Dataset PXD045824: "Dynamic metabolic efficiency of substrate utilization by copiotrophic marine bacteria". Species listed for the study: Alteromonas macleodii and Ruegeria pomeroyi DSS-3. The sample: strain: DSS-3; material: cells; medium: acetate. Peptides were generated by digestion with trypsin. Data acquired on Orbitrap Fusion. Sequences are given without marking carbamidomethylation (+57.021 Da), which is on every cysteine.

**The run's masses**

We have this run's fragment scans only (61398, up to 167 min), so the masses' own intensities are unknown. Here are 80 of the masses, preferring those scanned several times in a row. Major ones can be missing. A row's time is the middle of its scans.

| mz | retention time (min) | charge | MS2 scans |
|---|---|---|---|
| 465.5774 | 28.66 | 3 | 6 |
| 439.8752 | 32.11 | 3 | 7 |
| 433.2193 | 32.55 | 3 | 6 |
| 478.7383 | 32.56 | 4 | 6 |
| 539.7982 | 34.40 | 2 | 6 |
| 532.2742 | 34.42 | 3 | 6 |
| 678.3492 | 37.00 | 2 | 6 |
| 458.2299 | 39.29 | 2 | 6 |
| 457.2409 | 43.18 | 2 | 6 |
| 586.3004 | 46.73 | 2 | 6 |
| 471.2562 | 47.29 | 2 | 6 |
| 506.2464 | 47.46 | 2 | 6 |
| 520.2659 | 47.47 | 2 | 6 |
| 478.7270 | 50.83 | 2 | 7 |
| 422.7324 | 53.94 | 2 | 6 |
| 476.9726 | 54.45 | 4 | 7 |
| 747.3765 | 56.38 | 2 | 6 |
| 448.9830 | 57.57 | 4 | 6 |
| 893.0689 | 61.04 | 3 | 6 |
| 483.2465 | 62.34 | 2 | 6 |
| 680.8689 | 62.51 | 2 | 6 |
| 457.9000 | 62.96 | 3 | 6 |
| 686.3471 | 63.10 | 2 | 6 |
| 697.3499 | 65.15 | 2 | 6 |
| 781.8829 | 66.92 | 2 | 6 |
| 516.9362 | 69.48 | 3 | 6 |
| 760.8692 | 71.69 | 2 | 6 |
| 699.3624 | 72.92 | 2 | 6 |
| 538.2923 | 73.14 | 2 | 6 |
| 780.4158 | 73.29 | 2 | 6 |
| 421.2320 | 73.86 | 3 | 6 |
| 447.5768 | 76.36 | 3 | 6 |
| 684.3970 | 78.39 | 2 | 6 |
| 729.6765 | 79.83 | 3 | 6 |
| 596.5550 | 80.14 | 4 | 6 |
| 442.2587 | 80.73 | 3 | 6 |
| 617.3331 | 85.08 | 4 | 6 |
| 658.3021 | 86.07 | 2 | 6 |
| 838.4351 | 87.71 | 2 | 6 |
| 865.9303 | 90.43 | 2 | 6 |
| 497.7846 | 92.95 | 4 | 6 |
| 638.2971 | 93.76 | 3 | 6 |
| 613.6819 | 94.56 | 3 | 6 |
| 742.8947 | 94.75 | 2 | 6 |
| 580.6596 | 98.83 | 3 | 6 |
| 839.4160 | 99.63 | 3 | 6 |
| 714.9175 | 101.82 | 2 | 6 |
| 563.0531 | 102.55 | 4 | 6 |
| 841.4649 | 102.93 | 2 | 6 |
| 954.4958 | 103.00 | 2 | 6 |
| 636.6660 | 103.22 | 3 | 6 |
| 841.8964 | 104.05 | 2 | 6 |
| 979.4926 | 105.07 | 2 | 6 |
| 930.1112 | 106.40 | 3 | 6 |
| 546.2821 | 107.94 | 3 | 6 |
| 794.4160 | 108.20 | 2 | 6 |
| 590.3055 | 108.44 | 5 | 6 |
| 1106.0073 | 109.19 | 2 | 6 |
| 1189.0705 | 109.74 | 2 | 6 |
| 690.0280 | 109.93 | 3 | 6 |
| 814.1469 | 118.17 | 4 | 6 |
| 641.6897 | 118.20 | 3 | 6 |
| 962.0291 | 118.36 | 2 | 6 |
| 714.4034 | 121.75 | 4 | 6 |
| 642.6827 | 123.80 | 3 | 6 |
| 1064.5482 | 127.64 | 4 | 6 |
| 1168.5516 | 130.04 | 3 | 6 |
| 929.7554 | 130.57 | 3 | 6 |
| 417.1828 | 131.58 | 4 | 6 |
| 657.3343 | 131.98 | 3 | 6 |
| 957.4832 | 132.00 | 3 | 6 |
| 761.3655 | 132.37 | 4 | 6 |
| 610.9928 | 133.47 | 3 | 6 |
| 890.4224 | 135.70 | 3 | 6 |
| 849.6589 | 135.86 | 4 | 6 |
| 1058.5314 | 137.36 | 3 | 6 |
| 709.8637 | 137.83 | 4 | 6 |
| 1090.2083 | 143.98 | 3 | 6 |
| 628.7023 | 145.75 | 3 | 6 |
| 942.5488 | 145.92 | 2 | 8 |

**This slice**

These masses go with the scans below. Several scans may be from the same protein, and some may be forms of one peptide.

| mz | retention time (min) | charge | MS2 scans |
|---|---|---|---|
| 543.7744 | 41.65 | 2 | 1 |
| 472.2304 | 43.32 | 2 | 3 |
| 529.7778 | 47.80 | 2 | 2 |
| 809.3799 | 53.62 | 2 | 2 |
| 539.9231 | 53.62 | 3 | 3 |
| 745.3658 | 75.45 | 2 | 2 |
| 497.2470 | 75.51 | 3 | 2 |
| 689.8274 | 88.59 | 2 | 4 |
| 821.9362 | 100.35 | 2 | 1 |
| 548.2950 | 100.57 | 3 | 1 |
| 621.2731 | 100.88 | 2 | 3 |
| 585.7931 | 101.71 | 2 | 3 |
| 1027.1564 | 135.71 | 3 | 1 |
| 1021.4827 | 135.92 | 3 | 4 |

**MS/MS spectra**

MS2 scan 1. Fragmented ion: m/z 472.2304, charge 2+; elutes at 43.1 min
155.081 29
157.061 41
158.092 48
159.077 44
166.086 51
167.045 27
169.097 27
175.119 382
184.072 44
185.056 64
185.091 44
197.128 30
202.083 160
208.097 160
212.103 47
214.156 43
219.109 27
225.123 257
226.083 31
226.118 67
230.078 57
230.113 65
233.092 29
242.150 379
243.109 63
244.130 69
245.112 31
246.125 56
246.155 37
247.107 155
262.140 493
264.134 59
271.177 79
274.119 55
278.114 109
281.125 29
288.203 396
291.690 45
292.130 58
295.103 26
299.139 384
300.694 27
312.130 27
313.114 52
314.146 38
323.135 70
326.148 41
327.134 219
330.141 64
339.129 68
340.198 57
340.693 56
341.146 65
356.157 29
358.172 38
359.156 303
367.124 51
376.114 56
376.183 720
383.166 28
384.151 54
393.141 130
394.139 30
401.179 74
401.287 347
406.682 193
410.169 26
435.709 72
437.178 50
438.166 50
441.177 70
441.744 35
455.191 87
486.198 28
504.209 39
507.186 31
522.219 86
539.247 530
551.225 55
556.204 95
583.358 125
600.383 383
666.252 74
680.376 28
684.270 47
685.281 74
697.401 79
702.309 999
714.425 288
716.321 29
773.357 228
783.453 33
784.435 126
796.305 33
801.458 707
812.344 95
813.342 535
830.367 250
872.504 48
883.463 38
Possible identities:
- IQYYNDK (prob. 99%)
Source protein: Sodium/solute symporter family protein (SPO1810, Q5LSF8)
Fragment matches:
- y2, 262.140
- y3, 376.183
- y4, 539.247
- y5, 702.309
- y6, 830.367
- b2, 242.150
- y2-18, 244.130
- y2-17, 245.112
- y3-18, 358.172
- y3-17, 359.156
- y4-17, 522.219
- y5-17, 685.281
- y6-17, 813.342
- y6-18^2, 406.682
- b2-17, 225.123
- a2, 214.156
- internal ND-28, 202.083
- internal ND, 230.078
- internal QY-28, 264.134
- internal YN, 278.114
- internal QY, 292.130
- internal YY-28, 299.139
- internal YY, 327.134
- internal YND, 393.141
- internal YYN, 441.177
- internal QYY, 455.191
- internal YYND, 556.204

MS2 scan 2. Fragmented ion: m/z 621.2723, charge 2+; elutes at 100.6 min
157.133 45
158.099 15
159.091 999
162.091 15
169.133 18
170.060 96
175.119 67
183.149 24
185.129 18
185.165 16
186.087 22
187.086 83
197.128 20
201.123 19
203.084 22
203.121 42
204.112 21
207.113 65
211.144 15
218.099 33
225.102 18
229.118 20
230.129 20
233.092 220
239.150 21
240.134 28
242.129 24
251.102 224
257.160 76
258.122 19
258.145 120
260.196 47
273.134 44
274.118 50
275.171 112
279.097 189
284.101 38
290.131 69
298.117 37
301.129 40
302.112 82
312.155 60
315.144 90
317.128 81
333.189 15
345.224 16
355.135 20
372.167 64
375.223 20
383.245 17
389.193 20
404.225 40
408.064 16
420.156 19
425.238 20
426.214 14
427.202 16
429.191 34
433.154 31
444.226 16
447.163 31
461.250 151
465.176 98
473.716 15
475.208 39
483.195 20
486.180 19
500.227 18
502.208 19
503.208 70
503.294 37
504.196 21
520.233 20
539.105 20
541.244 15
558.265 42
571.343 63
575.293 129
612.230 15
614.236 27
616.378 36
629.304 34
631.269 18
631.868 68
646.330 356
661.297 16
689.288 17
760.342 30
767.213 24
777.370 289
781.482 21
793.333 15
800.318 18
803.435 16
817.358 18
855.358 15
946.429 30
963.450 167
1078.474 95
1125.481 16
Possible identities:
- YDWMANWQK (prob. 99%)
Source protein: Sodium/solute symporter family protein (SPO1810, Q5LSF8)
Fragment matches:
- y2, 275.171
- y3, 461.250
- y4, 575.293
- y5, 646.330
- y6, 777.370
- y6^2, 389.193
- y7, 963.450
- y8, 1078.474
- b2, 279.097
- b3, 465.176
- y2-18, 257.160
- y2-17, 258.145
- y3-17, 444.226
- y4-17, 558.265
- y5-17, 629.304
- y6-17, 760.342
- y7-17, 946.429
- y7-17^2, 473.716
- b3-18, 447.163
- a2, 251.102
- internal AN, 186.087
- internal MA, 203.084
- internal NW-28, 273.134
- internal DW-28, 274.118
- internal NW, 301.129
- internal DW, 302.112
- internal WQ, 315.144
- internal MAN, 317.128
- internal ANW, 372.167
- internal DWM, 433.154
- internal ANWQ, 500.227
- internal WMAN, 503.208
- immonium W, 159.091

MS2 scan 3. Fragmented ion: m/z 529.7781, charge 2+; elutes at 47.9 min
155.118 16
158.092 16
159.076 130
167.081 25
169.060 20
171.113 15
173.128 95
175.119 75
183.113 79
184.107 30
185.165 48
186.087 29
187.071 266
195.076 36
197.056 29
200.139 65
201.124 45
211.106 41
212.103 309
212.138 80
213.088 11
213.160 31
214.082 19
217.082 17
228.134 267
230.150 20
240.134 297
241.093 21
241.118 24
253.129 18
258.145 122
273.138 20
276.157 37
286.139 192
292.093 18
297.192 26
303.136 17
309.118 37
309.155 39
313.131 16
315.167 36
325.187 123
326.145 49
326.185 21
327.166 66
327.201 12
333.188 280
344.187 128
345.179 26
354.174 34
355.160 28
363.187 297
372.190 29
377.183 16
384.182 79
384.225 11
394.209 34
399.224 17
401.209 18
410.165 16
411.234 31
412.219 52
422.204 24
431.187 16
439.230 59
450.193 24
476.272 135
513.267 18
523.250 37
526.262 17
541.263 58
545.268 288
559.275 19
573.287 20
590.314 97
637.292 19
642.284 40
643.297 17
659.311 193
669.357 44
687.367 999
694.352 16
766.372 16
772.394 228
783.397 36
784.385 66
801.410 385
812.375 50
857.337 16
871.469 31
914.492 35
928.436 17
Possible identities:
- GSINPNISEK (prob. 99%)
Source protein: Sodium/solute symporter family protein (SPO1810, Q5LSF8)
Fragment matches:
- y2, 276.157
- y3, 363.187
- y4, 476.272
- y5, 590.314
- y6, 687.367
- y6^2, 344.187
- y7, 801.410
- y7^2, 401.209
- y8, 914.492
- b3, 258.145
- b4, 372.190
- b8, 783.397
- y3-18, 345.179
- y5-17, 573.287
- y6-18, 669.357
- y7-17, 784.385
- b3-18, 240.134
- b4-18, 354.174
- b4-17, 355.160
- b8-17, 766.372
- a3, 230.150
- internal SI-28, 173.128
- internal SI-18, 183.113
- internal NP-28, 184.107
- internal IN-28, 200.139
- internal SI, 201.124
- internal NP, 212.103
- internal SE, 217.082
- internal IN, 228.134
- internal SIN, 315.167
- internal INP, 325.187
- internal NPN, 326.145
- internal SINP, 412.219
- internal INPN, 439.230
- internal PNISE, 541.263
Another precursor seems to contribute: DAVLNPDGTR, 2+, precursor 529.27. Ions: y1 175.119, b2 187.071, b3 286.139, y3 333.188, b4 399.224, b5 513.267, y5 545.268, y6 659.311, y7 772.394, y8 871.469

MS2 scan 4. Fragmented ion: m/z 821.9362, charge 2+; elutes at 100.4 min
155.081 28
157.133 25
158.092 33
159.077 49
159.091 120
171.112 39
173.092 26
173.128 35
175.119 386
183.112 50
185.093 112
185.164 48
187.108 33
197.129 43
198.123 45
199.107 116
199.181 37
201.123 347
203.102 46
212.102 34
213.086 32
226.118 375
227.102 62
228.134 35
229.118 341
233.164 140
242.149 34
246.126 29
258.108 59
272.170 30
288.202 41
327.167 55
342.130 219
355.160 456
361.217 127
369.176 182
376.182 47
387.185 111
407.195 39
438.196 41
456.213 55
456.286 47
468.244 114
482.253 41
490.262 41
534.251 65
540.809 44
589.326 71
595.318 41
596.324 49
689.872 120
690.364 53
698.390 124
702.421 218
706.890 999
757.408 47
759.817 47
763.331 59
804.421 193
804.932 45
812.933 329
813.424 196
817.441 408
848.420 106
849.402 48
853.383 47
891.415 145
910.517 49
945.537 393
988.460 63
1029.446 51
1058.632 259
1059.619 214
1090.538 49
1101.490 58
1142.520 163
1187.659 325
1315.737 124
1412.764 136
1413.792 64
Possible identities:
- ETPQEIKDLVESVR (prob. 99%)
Source protein: Sodium/solute symporter family protein (SPO1810, Q5LSF8)
Fragment matches:
- y1, 175.119
- y3, 361.217
- y4, 490.262
- y5, 589.326
- y6, 702.421
- y7, 817.441
- y8, 945.537
- y9, 1058.632
- y10, 1187.659
- y11, 1315.737
- y12, 1412.764
- y12^2, 706.890
- y13^2, 757.408
- b4, 456.213
- y1-17, 158.092
- y12-17^2, 698.390
- b2-18, 213.086
- b4-18, 438.196
- a2, 203.102
- prec-18^2, 812.933
- prec-17^2, 813.424
- internal TP-28, 171.112
- internal SV, 187.108
- internal PQ-28, 198.123
- internal TP, 199.107
- internal PQ, 226.118
- internal QE, 258.108
- internal TPQ, 327.167
- internal PQE, 355.160
- internal PQEI, 468.244
Another precursor seems to contribute: DLASIYMGSVASANDK, 2+, precursor 821.39. Ions: b2 229.118, y3 376.182, b4 387.185, y5 534.251, y11 1142.520

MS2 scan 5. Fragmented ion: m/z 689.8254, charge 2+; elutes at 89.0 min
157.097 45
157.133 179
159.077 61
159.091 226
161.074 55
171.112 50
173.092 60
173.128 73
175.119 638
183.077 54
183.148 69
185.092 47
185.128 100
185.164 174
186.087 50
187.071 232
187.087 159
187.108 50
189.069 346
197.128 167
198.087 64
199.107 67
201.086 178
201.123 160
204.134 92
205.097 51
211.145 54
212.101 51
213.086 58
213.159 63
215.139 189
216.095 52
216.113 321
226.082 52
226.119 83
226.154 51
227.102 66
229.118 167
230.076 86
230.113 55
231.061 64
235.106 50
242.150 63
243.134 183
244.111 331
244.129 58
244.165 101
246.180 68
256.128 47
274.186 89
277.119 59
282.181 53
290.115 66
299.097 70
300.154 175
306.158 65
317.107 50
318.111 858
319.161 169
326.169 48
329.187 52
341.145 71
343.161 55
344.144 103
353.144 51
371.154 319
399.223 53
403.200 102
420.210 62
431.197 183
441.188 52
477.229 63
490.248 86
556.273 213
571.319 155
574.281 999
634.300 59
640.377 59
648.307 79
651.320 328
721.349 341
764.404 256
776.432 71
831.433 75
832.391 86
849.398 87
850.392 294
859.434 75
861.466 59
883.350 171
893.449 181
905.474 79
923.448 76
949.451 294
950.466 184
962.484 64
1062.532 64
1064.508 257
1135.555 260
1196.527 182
Possible identities:
- GWAGNELTNFNR (prob. 99%)
Source protein: Sodium/solute symporter family protein (SPO1810, Q5LSF8)
Fragment matches:
- y1, 175.119
- y5, 651.320
- y6, 764.404
- y7, 893.449
- y9, 1064.508
- y10, 1135.555
- b2, 244.111
- y5-17, 634.300
- a2, 216.113
- immonium W, 159.091

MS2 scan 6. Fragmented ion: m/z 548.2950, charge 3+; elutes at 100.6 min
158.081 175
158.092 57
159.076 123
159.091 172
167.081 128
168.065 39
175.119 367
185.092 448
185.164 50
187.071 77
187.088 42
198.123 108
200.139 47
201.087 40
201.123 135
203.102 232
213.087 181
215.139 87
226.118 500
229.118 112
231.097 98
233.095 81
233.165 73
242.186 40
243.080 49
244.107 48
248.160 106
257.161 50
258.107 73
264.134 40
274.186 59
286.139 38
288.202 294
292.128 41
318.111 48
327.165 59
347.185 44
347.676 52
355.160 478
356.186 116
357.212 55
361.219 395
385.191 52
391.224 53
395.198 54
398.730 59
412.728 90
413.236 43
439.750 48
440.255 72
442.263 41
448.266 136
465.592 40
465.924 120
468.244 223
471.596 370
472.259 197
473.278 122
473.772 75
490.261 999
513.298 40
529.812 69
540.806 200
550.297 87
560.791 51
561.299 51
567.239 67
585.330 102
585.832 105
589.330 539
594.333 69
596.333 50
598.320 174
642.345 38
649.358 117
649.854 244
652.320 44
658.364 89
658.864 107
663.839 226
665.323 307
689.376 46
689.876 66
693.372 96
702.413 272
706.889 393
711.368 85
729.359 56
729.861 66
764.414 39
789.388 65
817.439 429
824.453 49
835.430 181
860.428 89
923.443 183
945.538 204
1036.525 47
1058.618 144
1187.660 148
The same neutral mass as scan 4, at another charge and at about the same time. Recurring here: scan 4's y4, y5, y6, y7, y8, y9, y10 and y12^2.
Possible identities:
- ETPQEIKDLVESVR (prob. 99%)
Source protein: Sodium/solute symporter family protein (SPO1810, Q5LSF8)
Fragment matches:
- y1, 175.119
- y2, 274.186
- y3, 361.219
- y4, 490.261
- y5, 589.330
- y6, 702.413
- y7, 817.439
- y8, 945.538
- y9, 1058.618
- y9^2, 529.812
- y10, 1187.660
- y10^2, 594.333
- y11^2, 658.364
- y12^2, 706.889
- y12^3, 471.596
- b2, 231.097
- y1-17, 158.092
- y2-17, 257.161
- y10-18^2, 585.330
- y11-18^2, 649.358
- y11-17^2, 649.854
- b2-18, 213.087
- b5-18, 567.239
- b8-18, 923.443
- b9-18, 1036.525
- a2, 203.102
- internal PQ-28, 198.123
- internal DL-28, 201.123
- internal PQ, 226.118
- internal DL, 229.118
- internal IK, 242.186
- internal QE, 258.107
- internal TPQ, 327.165
- internal PQE, 355.160
- internal IKD, 357.212
- internal PQEI, 468.244
- internal PQEIKD, 711.368
- y10-18^2 13C, 585.832
- y11^2 13C, 658.864
Another precursor seems to contribute: AKELAEANGWFLAHQFETK, 4+, precursor 548.28. Ions: b2 200.139, y2 248.160, b4 442.263, b5 513.298, b6 642.345, y6 789.388, y7 860.428

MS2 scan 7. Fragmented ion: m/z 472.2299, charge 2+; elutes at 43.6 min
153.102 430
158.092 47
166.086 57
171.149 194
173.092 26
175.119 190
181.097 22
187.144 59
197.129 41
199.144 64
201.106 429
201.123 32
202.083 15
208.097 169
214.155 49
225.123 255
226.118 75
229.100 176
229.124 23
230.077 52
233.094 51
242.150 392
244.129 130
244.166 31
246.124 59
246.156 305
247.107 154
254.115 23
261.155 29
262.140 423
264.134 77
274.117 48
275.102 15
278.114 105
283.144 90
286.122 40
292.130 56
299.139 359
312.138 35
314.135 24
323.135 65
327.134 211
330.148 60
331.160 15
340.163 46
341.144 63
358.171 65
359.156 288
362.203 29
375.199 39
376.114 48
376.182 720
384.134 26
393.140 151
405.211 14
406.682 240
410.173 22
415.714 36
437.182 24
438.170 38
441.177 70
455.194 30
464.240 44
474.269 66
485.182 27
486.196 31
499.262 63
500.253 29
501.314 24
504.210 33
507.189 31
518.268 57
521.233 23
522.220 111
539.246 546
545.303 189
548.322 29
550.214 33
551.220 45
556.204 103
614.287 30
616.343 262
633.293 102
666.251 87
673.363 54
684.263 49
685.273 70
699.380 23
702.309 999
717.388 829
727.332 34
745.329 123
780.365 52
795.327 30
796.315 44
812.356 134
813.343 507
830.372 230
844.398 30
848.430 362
The same precursor as scan 1. Shared peaks include scan 1's b2, y2, y3, y4, y5 and y6.
Possible identities:
- IQYYNDK (prob. 99%)
Source protein: Sodium/solute symporter family protein (SPO1810, Q5LSF8)
Fragment matches:
- y2, 262.140
- y3, 376.182
- y4, 539.246
- y5, 702.309
- y6, 830.372
- b2, 242.150
- b3, 405.211
- y2-18, 244.129
- y3-18, 358.171
- y3-17, 359.156
- y4-18, 521.233
- y4-17, 522.220
- y6-18, 812.356
- y6-17, 813.343
- y6-18^2, 406.682
- b2-17, 225.123
- a2, 214.155
- internal ND-28, 202.083
- internal ND, 230.077
- internal QY-28, 264.134
- internal YN, 278.114
- internal QY, 292.130
- internal YY-28, 299.139
- internal YY, 327.134
- internal YND, 393.140
- internal YYN, 441.177
- internal QYY, 455.194
- internal YYND, 556.204

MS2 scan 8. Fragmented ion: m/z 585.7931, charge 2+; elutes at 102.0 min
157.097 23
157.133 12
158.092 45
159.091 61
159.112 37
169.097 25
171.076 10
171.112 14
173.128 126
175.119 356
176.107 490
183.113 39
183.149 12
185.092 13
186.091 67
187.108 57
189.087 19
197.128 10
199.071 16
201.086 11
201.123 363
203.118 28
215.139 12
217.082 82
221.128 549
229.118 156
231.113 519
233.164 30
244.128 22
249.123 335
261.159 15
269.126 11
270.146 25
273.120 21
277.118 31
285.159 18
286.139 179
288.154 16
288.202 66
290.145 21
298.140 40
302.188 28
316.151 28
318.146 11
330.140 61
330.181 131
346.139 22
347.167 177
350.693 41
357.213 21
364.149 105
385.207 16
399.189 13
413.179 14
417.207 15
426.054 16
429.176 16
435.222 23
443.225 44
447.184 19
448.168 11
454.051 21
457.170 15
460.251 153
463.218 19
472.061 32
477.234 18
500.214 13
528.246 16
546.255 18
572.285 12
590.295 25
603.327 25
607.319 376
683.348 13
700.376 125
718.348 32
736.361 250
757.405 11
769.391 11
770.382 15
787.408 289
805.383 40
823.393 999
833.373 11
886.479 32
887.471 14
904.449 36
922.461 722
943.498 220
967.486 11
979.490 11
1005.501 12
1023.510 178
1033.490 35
Possible identities:
- FTVSEFIGDR (prob. 99%)
Source protein: Sodium/solute symporter family protein (SPO1810, Q5LSF8)
Fragment matches:
- y1, 175.119
- y2, 290.145
- y3, 347.167
- y4, 460.251
- y5, 607.319
- y6, 736.361
- y7, 823.393
- y8, 922.461
- y9, 1023.510
- b2, 249.123
- b4, 435.222
- y1-17, 158.092
- y2-17, 273.120
- y3-17, 330.140
- y4-17, 443.225
- y5-17, 590.295
- y6-18, 718.348
- y7-18, 805.383
- y8-18, 904.449
- y9-18, 1005.501
- b2-18, 231.113
- b3-18, 330.181
- b5-18, 546.255
- a2, 221.128
- internal VS-28, 159.112
- internal VS-18, 169.097
- internal IG, 171.112
- internal TV-28, 173.128
- internal TV-18, 183.113
- internal VS, 187.108
- internal SE-28, 189.087
- internal SE-18, 199.071
- internal TV, 201.123
- internal SE, 217.082
- internal FI-28, 233.164
- internal FI, 261.159
- internal TVS-18, 270.146
- internal EF, 277.118
- internal IGD, 286.139
- internal TVS, 288.154
- internal VSE-18, 298.140
- internal VSE, 316.151
- internal SEF-18, 346.139
- internal SEF, 364.149
- internal VSEF, 463.218
- internal SEFI, 477.234

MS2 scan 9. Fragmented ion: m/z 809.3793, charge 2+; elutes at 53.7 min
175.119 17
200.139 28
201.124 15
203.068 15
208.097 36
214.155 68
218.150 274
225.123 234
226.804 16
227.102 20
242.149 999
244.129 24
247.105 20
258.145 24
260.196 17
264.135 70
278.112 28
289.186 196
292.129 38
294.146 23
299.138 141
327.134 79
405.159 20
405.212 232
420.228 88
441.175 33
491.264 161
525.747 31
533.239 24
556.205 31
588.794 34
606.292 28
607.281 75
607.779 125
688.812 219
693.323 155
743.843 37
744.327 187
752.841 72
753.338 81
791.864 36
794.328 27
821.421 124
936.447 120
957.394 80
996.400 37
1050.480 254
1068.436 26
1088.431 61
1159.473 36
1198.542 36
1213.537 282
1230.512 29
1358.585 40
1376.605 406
Compared with scan 1, the neutral mass is about 674.30 Da heavier. Recurring here: scan 1's b2. Shifted by that mass: scan 1's y2 to 936.447 (y9 here), y3 to 1050.480 (y10 here), y4 to 1213.537 (y11 here), y5 to 1376.605 (y12 here).
Possible identities:
- IQYYNDKSDAMAAK (prob. 99%)
Source protein: Sodium/solute symporter family protein (SPO1810, Q5LSF8)
Fragment matches:
- y2, 218.150
- y3, 289.186
- y4, 420.228
- y5, 491.264
- y6, 606.292
- y7, 693.323
- y8, 821.421
- y9, 936.447
- y10, 1050.480
- y10^2, 525.747
- y11, 1213.537
- y11^2, 607.281
- y12, 1376.605
- y12^2, 688.812
- y13^2, 752.841
- b2, 242.149
- b3, 405.212
- b10, 1198.542
- y2-18, 200.139
- y2-17, 201.124
- y12-18, 1358.585
- y13-18^2, 743.843
- y13-17^2, 744.327
- b2-17, 225.123
- a2, 214.155
- internal SD, 203.068
- internal DK, 244.129
- internal QY-28, 264.135
- internal YN, 278.112
- internal QY, 292.129
- internal YY-28, 299.138
- internal YY, 327.134
- internal YYN, 441.175
- internal YYND, 556.205
- y13^2 13C, 753.338

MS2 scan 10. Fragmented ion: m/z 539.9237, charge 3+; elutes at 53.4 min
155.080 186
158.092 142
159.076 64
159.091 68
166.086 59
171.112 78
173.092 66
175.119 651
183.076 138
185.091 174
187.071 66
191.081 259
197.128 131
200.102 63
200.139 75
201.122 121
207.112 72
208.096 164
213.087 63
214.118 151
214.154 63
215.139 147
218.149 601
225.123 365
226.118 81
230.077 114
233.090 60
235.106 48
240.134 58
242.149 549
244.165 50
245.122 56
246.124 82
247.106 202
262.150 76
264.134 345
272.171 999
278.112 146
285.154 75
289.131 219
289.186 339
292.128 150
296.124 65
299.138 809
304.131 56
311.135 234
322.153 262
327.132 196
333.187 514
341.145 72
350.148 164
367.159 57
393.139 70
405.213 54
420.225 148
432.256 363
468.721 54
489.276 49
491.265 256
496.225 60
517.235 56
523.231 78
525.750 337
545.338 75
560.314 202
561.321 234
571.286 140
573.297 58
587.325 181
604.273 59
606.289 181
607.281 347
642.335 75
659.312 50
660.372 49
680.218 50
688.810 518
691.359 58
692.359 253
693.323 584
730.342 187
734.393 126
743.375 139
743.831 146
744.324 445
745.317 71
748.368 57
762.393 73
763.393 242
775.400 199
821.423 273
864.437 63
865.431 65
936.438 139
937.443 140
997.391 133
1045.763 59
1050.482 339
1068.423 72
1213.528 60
Same neutral mass as scan 9, in a different charge state and at about the same time. The peaks in common include scan 9's y6, y7, y8, y9, y10, y10^2, y11^2 and y12^2.
Possible identities:
- IQYYNDKSDAMAAK (prob. 99%)
Source protein: Sodium/solute symporter family protein (SPO1810, Q5LSF8)
Fragment matches:
- y2, 218.149
- y3, 289.186
- y4, 420.225
- y5, 491.265
- y6, 606.289
- y7, 693.323
- y8, 821.423
- y9, 936.438
- y9^2, 468.721
- y10, 1050.482
- y10^2, 525.750
- y11^2, 607.281
- y12^2, 688.810
- b2, 242.149
- b3, 405.213
- y2-18, 200.139
- y2-17, 201.122
- y10-17^2, 517.235
- y13-18^2, 743.831
- y13-17^2, 744.324
- b2-17, 225.123
- a2, 214.154
- internal YND, 393.139
- y9 13C, 937.443

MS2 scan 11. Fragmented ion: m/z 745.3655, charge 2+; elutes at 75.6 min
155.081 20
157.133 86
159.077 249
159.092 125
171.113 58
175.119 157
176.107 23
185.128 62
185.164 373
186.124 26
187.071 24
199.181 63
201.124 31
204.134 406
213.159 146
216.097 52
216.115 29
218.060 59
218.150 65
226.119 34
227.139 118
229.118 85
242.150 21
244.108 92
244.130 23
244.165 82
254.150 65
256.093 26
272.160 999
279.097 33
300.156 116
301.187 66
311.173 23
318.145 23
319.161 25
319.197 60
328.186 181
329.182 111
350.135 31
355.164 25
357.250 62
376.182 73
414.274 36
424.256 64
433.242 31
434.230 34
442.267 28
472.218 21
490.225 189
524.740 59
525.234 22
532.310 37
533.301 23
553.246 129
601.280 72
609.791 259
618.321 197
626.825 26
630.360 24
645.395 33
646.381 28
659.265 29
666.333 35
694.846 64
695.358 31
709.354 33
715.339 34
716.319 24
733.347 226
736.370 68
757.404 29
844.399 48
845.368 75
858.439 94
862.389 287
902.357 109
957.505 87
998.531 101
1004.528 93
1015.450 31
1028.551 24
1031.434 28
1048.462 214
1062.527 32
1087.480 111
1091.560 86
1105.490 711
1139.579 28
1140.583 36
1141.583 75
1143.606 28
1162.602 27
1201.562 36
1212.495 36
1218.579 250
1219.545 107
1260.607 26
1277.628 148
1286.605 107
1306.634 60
Possible identities:
- TGLLGWEDKNGDGK (prob. 99%)
Source protein: Sodium/solute symporter family protein (SPO1810, Q5LSF8)
Fragment matches:
- y2, 204.134
- y3, 319.161
- y4, 376.182
- y5, 490.225
- y6, 618.321
- y7, 733.347
- y8, 862.389
- y9, 1048.462
- y9^2, 524.740
- y10, 1105.490
- y10^2, 553.246
- y11, 1218.579
- y11^2, 609.791
- y12^2, 666.333
- y13^2, 694.846
- b2, 159.077
- b3, 272.160
- b5, 442.267
- b12, 1286.605
- y2-18, 186.124
- y5-18, 472.218
- y7-18, 715.339
- y7-17, 716.319
- y8-17, 845.368
- y9-17, 1031.434
- y10-18, 1087.480
- y11-17^2, 601.280
- b3-18, 254.150
- b5-18, 424.256
- a3, 244.165
- a5, 414.274
- internal GL, 171.113
- internal GW-28, 216.115
- internal GW, 244.108
- internal DK, 244.130
- immonium W, 159.092

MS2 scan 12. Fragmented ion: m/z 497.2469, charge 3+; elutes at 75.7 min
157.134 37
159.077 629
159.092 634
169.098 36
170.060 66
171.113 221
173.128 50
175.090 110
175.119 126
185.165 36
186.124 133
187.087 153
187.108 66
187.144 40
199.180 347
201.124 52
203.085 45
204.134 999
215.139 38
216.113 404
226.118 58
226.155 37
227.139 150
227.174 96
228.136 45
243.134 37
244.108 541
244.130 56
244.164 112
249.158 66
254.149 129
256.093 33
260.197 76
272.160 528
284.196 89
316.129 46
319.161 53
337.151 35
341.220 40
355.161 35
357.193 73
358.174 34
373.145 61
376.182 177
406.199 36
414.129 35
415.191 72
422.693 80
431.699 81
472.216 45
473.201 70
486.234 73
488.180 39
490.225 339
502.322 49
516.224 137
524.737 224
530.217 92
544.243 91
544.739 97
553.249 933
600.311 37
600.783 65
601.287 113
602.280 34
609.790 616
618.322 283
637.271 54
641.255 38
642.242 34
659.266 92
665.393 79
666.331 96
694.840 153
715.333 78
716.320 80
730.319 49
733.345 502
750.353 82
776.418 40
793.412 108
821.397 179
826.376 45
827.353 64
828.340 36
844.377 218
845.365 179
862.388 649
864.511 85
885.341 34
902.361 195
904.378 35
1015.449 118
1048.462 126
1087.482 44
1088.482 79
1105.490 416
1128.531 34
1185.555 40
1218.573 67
Same neutral mass as scan 11, in a different charge state and at about the same time. The peaks in common include scan 11's y9, y9^2, y10, y10^2, y11, y11^2, y12^2 and y13^2.
Possible identities:
- TGLLGWEDKNGDGK (prob. 99%)
Source protein: Sodium/solute symporter family protein (SPO1810, Q5LSF8)
Fragment matches:
- y2, 204.134
- y3, 319.161
- y4, 376.182
- y5, 490.225
- y6, 618.322
- y7, 733.345
- y8, 862.388
- y8^2, 431.699
- y9, 1048.462
- y9^2, 524.737
- y10, 1105.490
- y10^2, 553.249
- y11, 1218.573
- y11^2, 609.790
- y12^2, 666.331
- y13^2, 694.840
- b2, 159.077
- b3, 272.160
- y2-18, 186.124
- y2-17, 187.108
- y4-18, 358.174
- y5-18, 472.216
- y5-17, 473.201
- y6-18, 600.311
- y6-17, 601.287
- y7-18, 715.333
- y7-17, 716.320
- y8-18, 844.377
- y8-17, 845.365
- y8-18^2, 422.693
- y9-17^2, 516.224
- y10-18, 1087.482
- y10-18^2, 544.243
- y10-17^2, 544.739
- y11-18^2, 600.783
- b3-18, 254.149
- a3, 244.164
- internal GL, 171.113
- internal LL-28, 199.180
- internal GW-28, 216.113
- internal LL, 227.174
- internal GW, 244.108
- internal DK, 244.130
- internal GLL, 284.196
- internal WE, 316.129
- internal GLLG, 341.220
- internal LGW, 357.193
- internal DKNG, 415.191
- internal LGWE, 486.234
- internal GWED, 488.180
- immonium W, 159.092

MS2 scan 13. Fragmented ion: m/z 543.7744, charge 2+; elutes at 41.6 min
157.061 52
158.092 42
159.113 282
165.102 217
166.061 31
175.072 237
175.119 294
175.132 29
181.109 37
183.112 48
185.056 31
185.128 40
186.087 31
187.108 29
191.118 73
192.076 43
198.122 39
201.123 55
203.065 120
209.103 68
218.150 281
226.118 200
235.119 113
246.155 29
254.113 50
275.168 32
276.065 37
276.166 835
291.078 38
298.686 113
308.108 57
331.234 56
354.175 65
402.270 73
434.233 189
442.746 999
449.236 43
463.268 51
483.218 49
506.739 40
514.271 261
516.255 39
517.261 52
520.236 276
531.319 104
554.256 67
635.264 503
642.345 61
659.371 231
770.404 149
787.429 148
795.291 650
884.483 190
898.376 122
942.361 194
Possible identities:
- DSPQQEALAK (prob. 99%)
Source protein: Oxidoreductase, short chain dehydrogenase/reductase family (SPO1445, Q5LTG9)
Fragment matches:
- y2, 218.150
- y3, 331.234
- y4, 402.270
- y5, 531.319
- y6, 659.371
- y7, 787.429
- y8, 884.483
- y8^2, 442.746
- b2, 203.065
- y2-17, 201.123
- y6-17, 642.345
- y7-17, 770.404
- y8-17^2, 434.233
- b2-18, 185.056
- a2, 175.072
- internal PQQ, 354.175
- internal PQQE, 483.218
- internal PQQEA, 554.256
Another precursor seems to contribute: AAFCDEDTR, 2+, precursor 542.72. Ions: y1 175.119, y2 276.166, y4 520.236, y5 635.264, y6 795.291, y7 942.361

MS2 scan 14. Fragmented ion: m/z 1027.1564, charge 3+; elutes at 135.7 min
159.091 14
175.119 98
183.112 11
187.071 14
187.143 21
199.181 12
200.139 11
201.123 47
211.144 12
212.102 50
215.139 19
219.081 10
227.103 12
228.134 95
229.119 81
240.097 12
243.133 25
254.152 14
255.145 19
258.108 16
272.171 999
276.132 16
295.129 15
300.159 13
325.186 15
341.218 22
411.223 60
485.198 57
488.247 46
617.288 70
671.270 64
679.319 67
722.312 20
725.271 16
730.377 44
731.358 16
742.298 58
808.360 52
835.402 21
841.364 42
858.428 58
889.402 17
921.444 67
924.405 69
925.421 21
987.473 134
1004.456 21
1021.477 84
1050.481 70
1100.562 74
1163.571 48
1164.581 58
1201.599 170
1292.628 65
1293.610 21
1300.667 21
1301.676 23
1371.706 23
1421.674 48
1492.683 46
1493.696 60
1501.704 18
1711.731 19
Possible identities:
- LNITDMFWP[Oxidation]NGTDGEAVTIEQIETDPR with an M+1 precursor (prob. 65%)
- LNITDM[Oxidation]FWPNGTDGEAVTIEQIETDPR with an M+1 precursor (prob. 25%)
- LNITDMFW[Oxidation]PNGTDGEAVTIEQIETDPR with an M+1 precursor (prob. 5%)
Source protein: Sodium/solute symporter family protein (SPO1810, Q5LSF8)
Fragment matches, taking the likeliest candidate:
- y1, 175.119
- y2, 272.171
- y4, 488.247
- y5, 617.288
- y6, 730.377
- y7, 858.428
- y8, 987.473
- y9, 1100.562
- y10, 1201.599
- y11, 1300.667
- y12, 1371.706
- b2, 228.134
- b3, 341.218
- b7, 835.402
- b8, 1021.477
- y2-17, 255.145
- b8-17, 1004.456
- a2, 200.139
- internal VT-18, 183.112
- internal GE, 187.071
- internal IT-28, 187.143
- internal VT, 201.123
- internal IT, 215.139
- internal EQ-18, 240.097
- internal IE, 243.133
- internal EQ, 258.108
- immonium W, 159.091
- y11 13C, 1301.676

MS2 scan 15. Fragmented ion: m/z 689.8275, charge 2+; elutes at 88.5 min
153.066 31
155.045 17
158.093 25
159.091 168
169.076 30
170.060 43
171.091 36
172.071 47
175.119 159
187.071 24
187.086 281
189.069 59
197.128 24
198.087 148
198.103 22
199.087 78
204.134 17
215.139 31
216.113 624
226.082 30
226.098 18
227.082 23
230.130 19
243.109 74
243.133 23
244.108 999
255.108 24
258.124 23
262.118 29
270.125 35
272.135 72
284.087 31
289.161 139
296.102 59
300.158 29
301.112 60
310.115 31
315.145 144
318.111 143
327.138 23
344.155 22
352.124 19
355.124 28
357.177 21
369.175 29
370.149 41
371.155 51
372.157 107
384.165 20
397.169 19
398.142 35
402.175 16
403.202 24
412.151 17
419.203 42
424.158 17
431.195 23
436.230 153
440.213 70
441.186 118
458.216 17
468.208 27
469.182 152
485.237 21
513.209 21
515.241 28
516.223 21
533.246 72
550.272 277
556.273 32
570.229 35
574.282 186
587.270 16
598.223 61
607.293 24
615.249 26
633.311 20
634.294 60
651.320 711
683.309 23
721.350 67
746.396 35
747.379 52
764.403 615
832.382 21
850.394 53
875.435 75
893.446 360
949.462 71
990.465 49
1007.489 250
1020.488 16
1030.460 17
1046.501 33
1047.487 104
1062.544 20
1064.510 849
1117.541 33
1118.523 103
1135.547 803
The same precursor as scan 5. The peaks in common include scan 5's b2, y1, y5, y6, y7, y9 and y10.
Possible identities:
- GWAGNELTNFNR (prob. 99%)
Source protein: Sodium/solute symporter family protein (SPO1810, Q5LSF8)
Fragment matches:
- y1, 175.119
- y2, 289.161
- y3, 436.230
- y4, 550.272
- y5, 651.320
- y6, 764.403
- y7, 893.446
- y8, 1007.489
- y9, 1064.510
- y10, 1135.547
- b2, 244.108
- b3, 315.145
- b6, 615.249
- y1-17, 158.093
- y2-17, 272.135
- y3-17, 419.203
- y4-17, 533.246
- y5-18, 633.311
- y5-17, 634.294
- y6-18, 746.396
- y6-17, 747.379
- y7-18, 875.435
- y8-17, 990.465
- y9-18, 1046.501
- y9-17, 1047.487
- y10-18, 1117.541
- y10-17, 1118.523
- b2-18, 226.098
- b5-17, 469.182
- b6-17, 598.223
- a2, 216.113
- internal GN, 172.071
- internal LT-18, 197.128
- internal LT, 215.139
- internal WA-28, 230.130
- internal AGN, 243.109
- internal EL, 243.133
- internal WA, 258.124
- internal NF, 262.118
- internal GNE, 301.112
- internal NEL, 357.177
- immonium W, 159.091

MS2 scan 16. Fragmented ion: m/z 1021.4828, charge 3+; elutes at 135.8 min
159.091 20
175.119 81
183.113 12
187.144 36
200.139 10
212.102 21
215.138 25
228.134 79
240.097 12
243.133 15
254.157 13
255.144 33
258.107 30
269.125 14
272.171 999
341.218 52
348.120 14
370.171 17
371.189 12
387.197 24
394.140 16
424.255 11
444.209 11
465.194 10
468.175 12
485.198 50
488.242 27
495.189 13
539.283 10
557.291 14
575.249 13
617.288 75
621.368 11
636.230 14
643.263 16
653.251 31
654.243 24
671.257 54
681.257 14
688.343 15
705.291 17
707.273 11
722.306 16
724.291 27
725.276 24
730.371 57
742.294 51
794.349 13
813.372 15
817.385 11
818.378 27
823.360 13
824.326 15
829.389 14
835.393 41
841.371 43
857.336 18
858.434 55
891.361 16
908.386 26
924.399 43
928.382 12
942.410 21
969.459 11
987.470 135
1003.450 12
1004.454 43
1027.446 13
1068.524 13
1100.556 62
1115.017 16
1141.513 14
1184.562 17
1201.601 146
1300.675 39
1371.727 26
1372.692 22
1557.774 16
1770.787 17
Possible identities:
- LNITDMFWPNGTDGEAVTIEQIETDPR (prob. 99%)
Source protein: Sodium/solute symporter family protein (SPO1810, Q5LSF8)
Fragment matches:
- y1, 175.119
- y2, 272.171
- y3, 387.197
- y4, 488.242
- y5, 617.288
- y6, 730.371
- y7, 858.434
- y8, 987.470
- y9, 1100.556
- y10, 1201.601
- y11, 1300.675
- y14, 1557.774
- b2, 228.134
- b3, 341.218
- b5, 557.291
- b7, 835.393
- y2-17, 255.144
- y3-17, 370.171
- y8-18, 969.459
- b4-18, 424.255
- b5-18, 539.283
- b7-18, 817.385
- b7-17, 818.378
- b8-17, 1004.454
- a2, 200.139
- internal IT-28, 187.144
- internal PN, 212.102
- internal IT, 215.138
- internal EQ-18, 240.097
- internal IE, 243.133
- internal EQ, 258.107
- internal PNG, 269.125
- internal TDM, 348.120
- internal IEQ, 371.189
- internal DMF, 394.140
- internal NITD, 444.209
- internal MFW, 465.194
- internal PNGTD, 485.198
- internal TDMF, 495.189
- immonium W, 159.091

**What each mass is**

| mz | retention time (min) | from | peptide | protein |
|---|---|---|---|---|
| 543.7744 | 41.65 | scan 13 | DSPQQEALAK | Oxidoreductase, short chain dehydrogenase/reductase family (Q5LTG9) |
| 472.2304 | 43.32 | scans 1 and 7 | IQYYNDK | Sodium/solute symporter family protein (Q5LSF8) |
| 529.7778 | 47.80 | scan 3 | GSINPNISEK | Sodium/solute symporter family protein (Q5LSF8) |
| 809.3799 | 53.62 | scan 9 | IQYYNDKSDAMAAK | Sodium/solute symporter family protein (Q5LSF8) |
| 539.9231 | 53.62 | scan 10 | IQYYNDKSDAMAAK | Sodium/solute symporter family protein (Q5LSF8) |
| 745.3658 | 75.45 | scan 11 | TGLLGWEDKNGDGK | Sodium/solute symporter family protein (Q5LSF8) |
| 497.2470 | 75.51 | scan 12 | TGLLGWEDKNGDGK | Sodium/solute symporter family protein (Q5LSF8) |
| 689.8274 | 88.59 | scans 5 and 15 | GWAGNELTNFNR | Sodium/solute symporter family protein (Q5LSF8) |
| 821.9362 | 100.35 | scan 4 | ETPQEIKDLVESVR | Sodium/solute symporter family protein (Q5LSF8) |
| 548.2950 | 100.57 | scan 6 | ETPQEIKDLVESVR | Sodium/solute symporter family protein (Q5LSF8) |
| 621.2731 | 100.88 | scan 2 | YDWMANWQK | Sodium/solute symporter family protein (Q5LSF8) |
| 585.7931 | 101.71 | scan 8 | FTVSEFIGDR | Sodium/solute symporter family protein (Q5LSF8) |
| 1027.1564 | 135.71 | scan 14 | LNITDMFWP[Oxidation]NGTDGEAVTIEQIETDPR with an M+1 precursor (site uncertain) | Sodium/solute symporter family protein (Q5LSF8) |
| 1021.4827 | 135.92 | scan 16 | LNITDMFWPNGTDGEAVTIEQIETDPR | Sodium/solute symporter family protein (Q5LSF8) |

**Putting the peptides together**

- Scans 1, 2, 3, 4, 5, 6, 7, 8, 9, 10, 11, 12, 14, 15 and 16: 9 peptides of Sodium/solute symporter family protein (SPO1810, Q5LSF8). These scans cover residues 101-110, 304-367, 372-383, 434-443 and 570-583 of its 594 residues.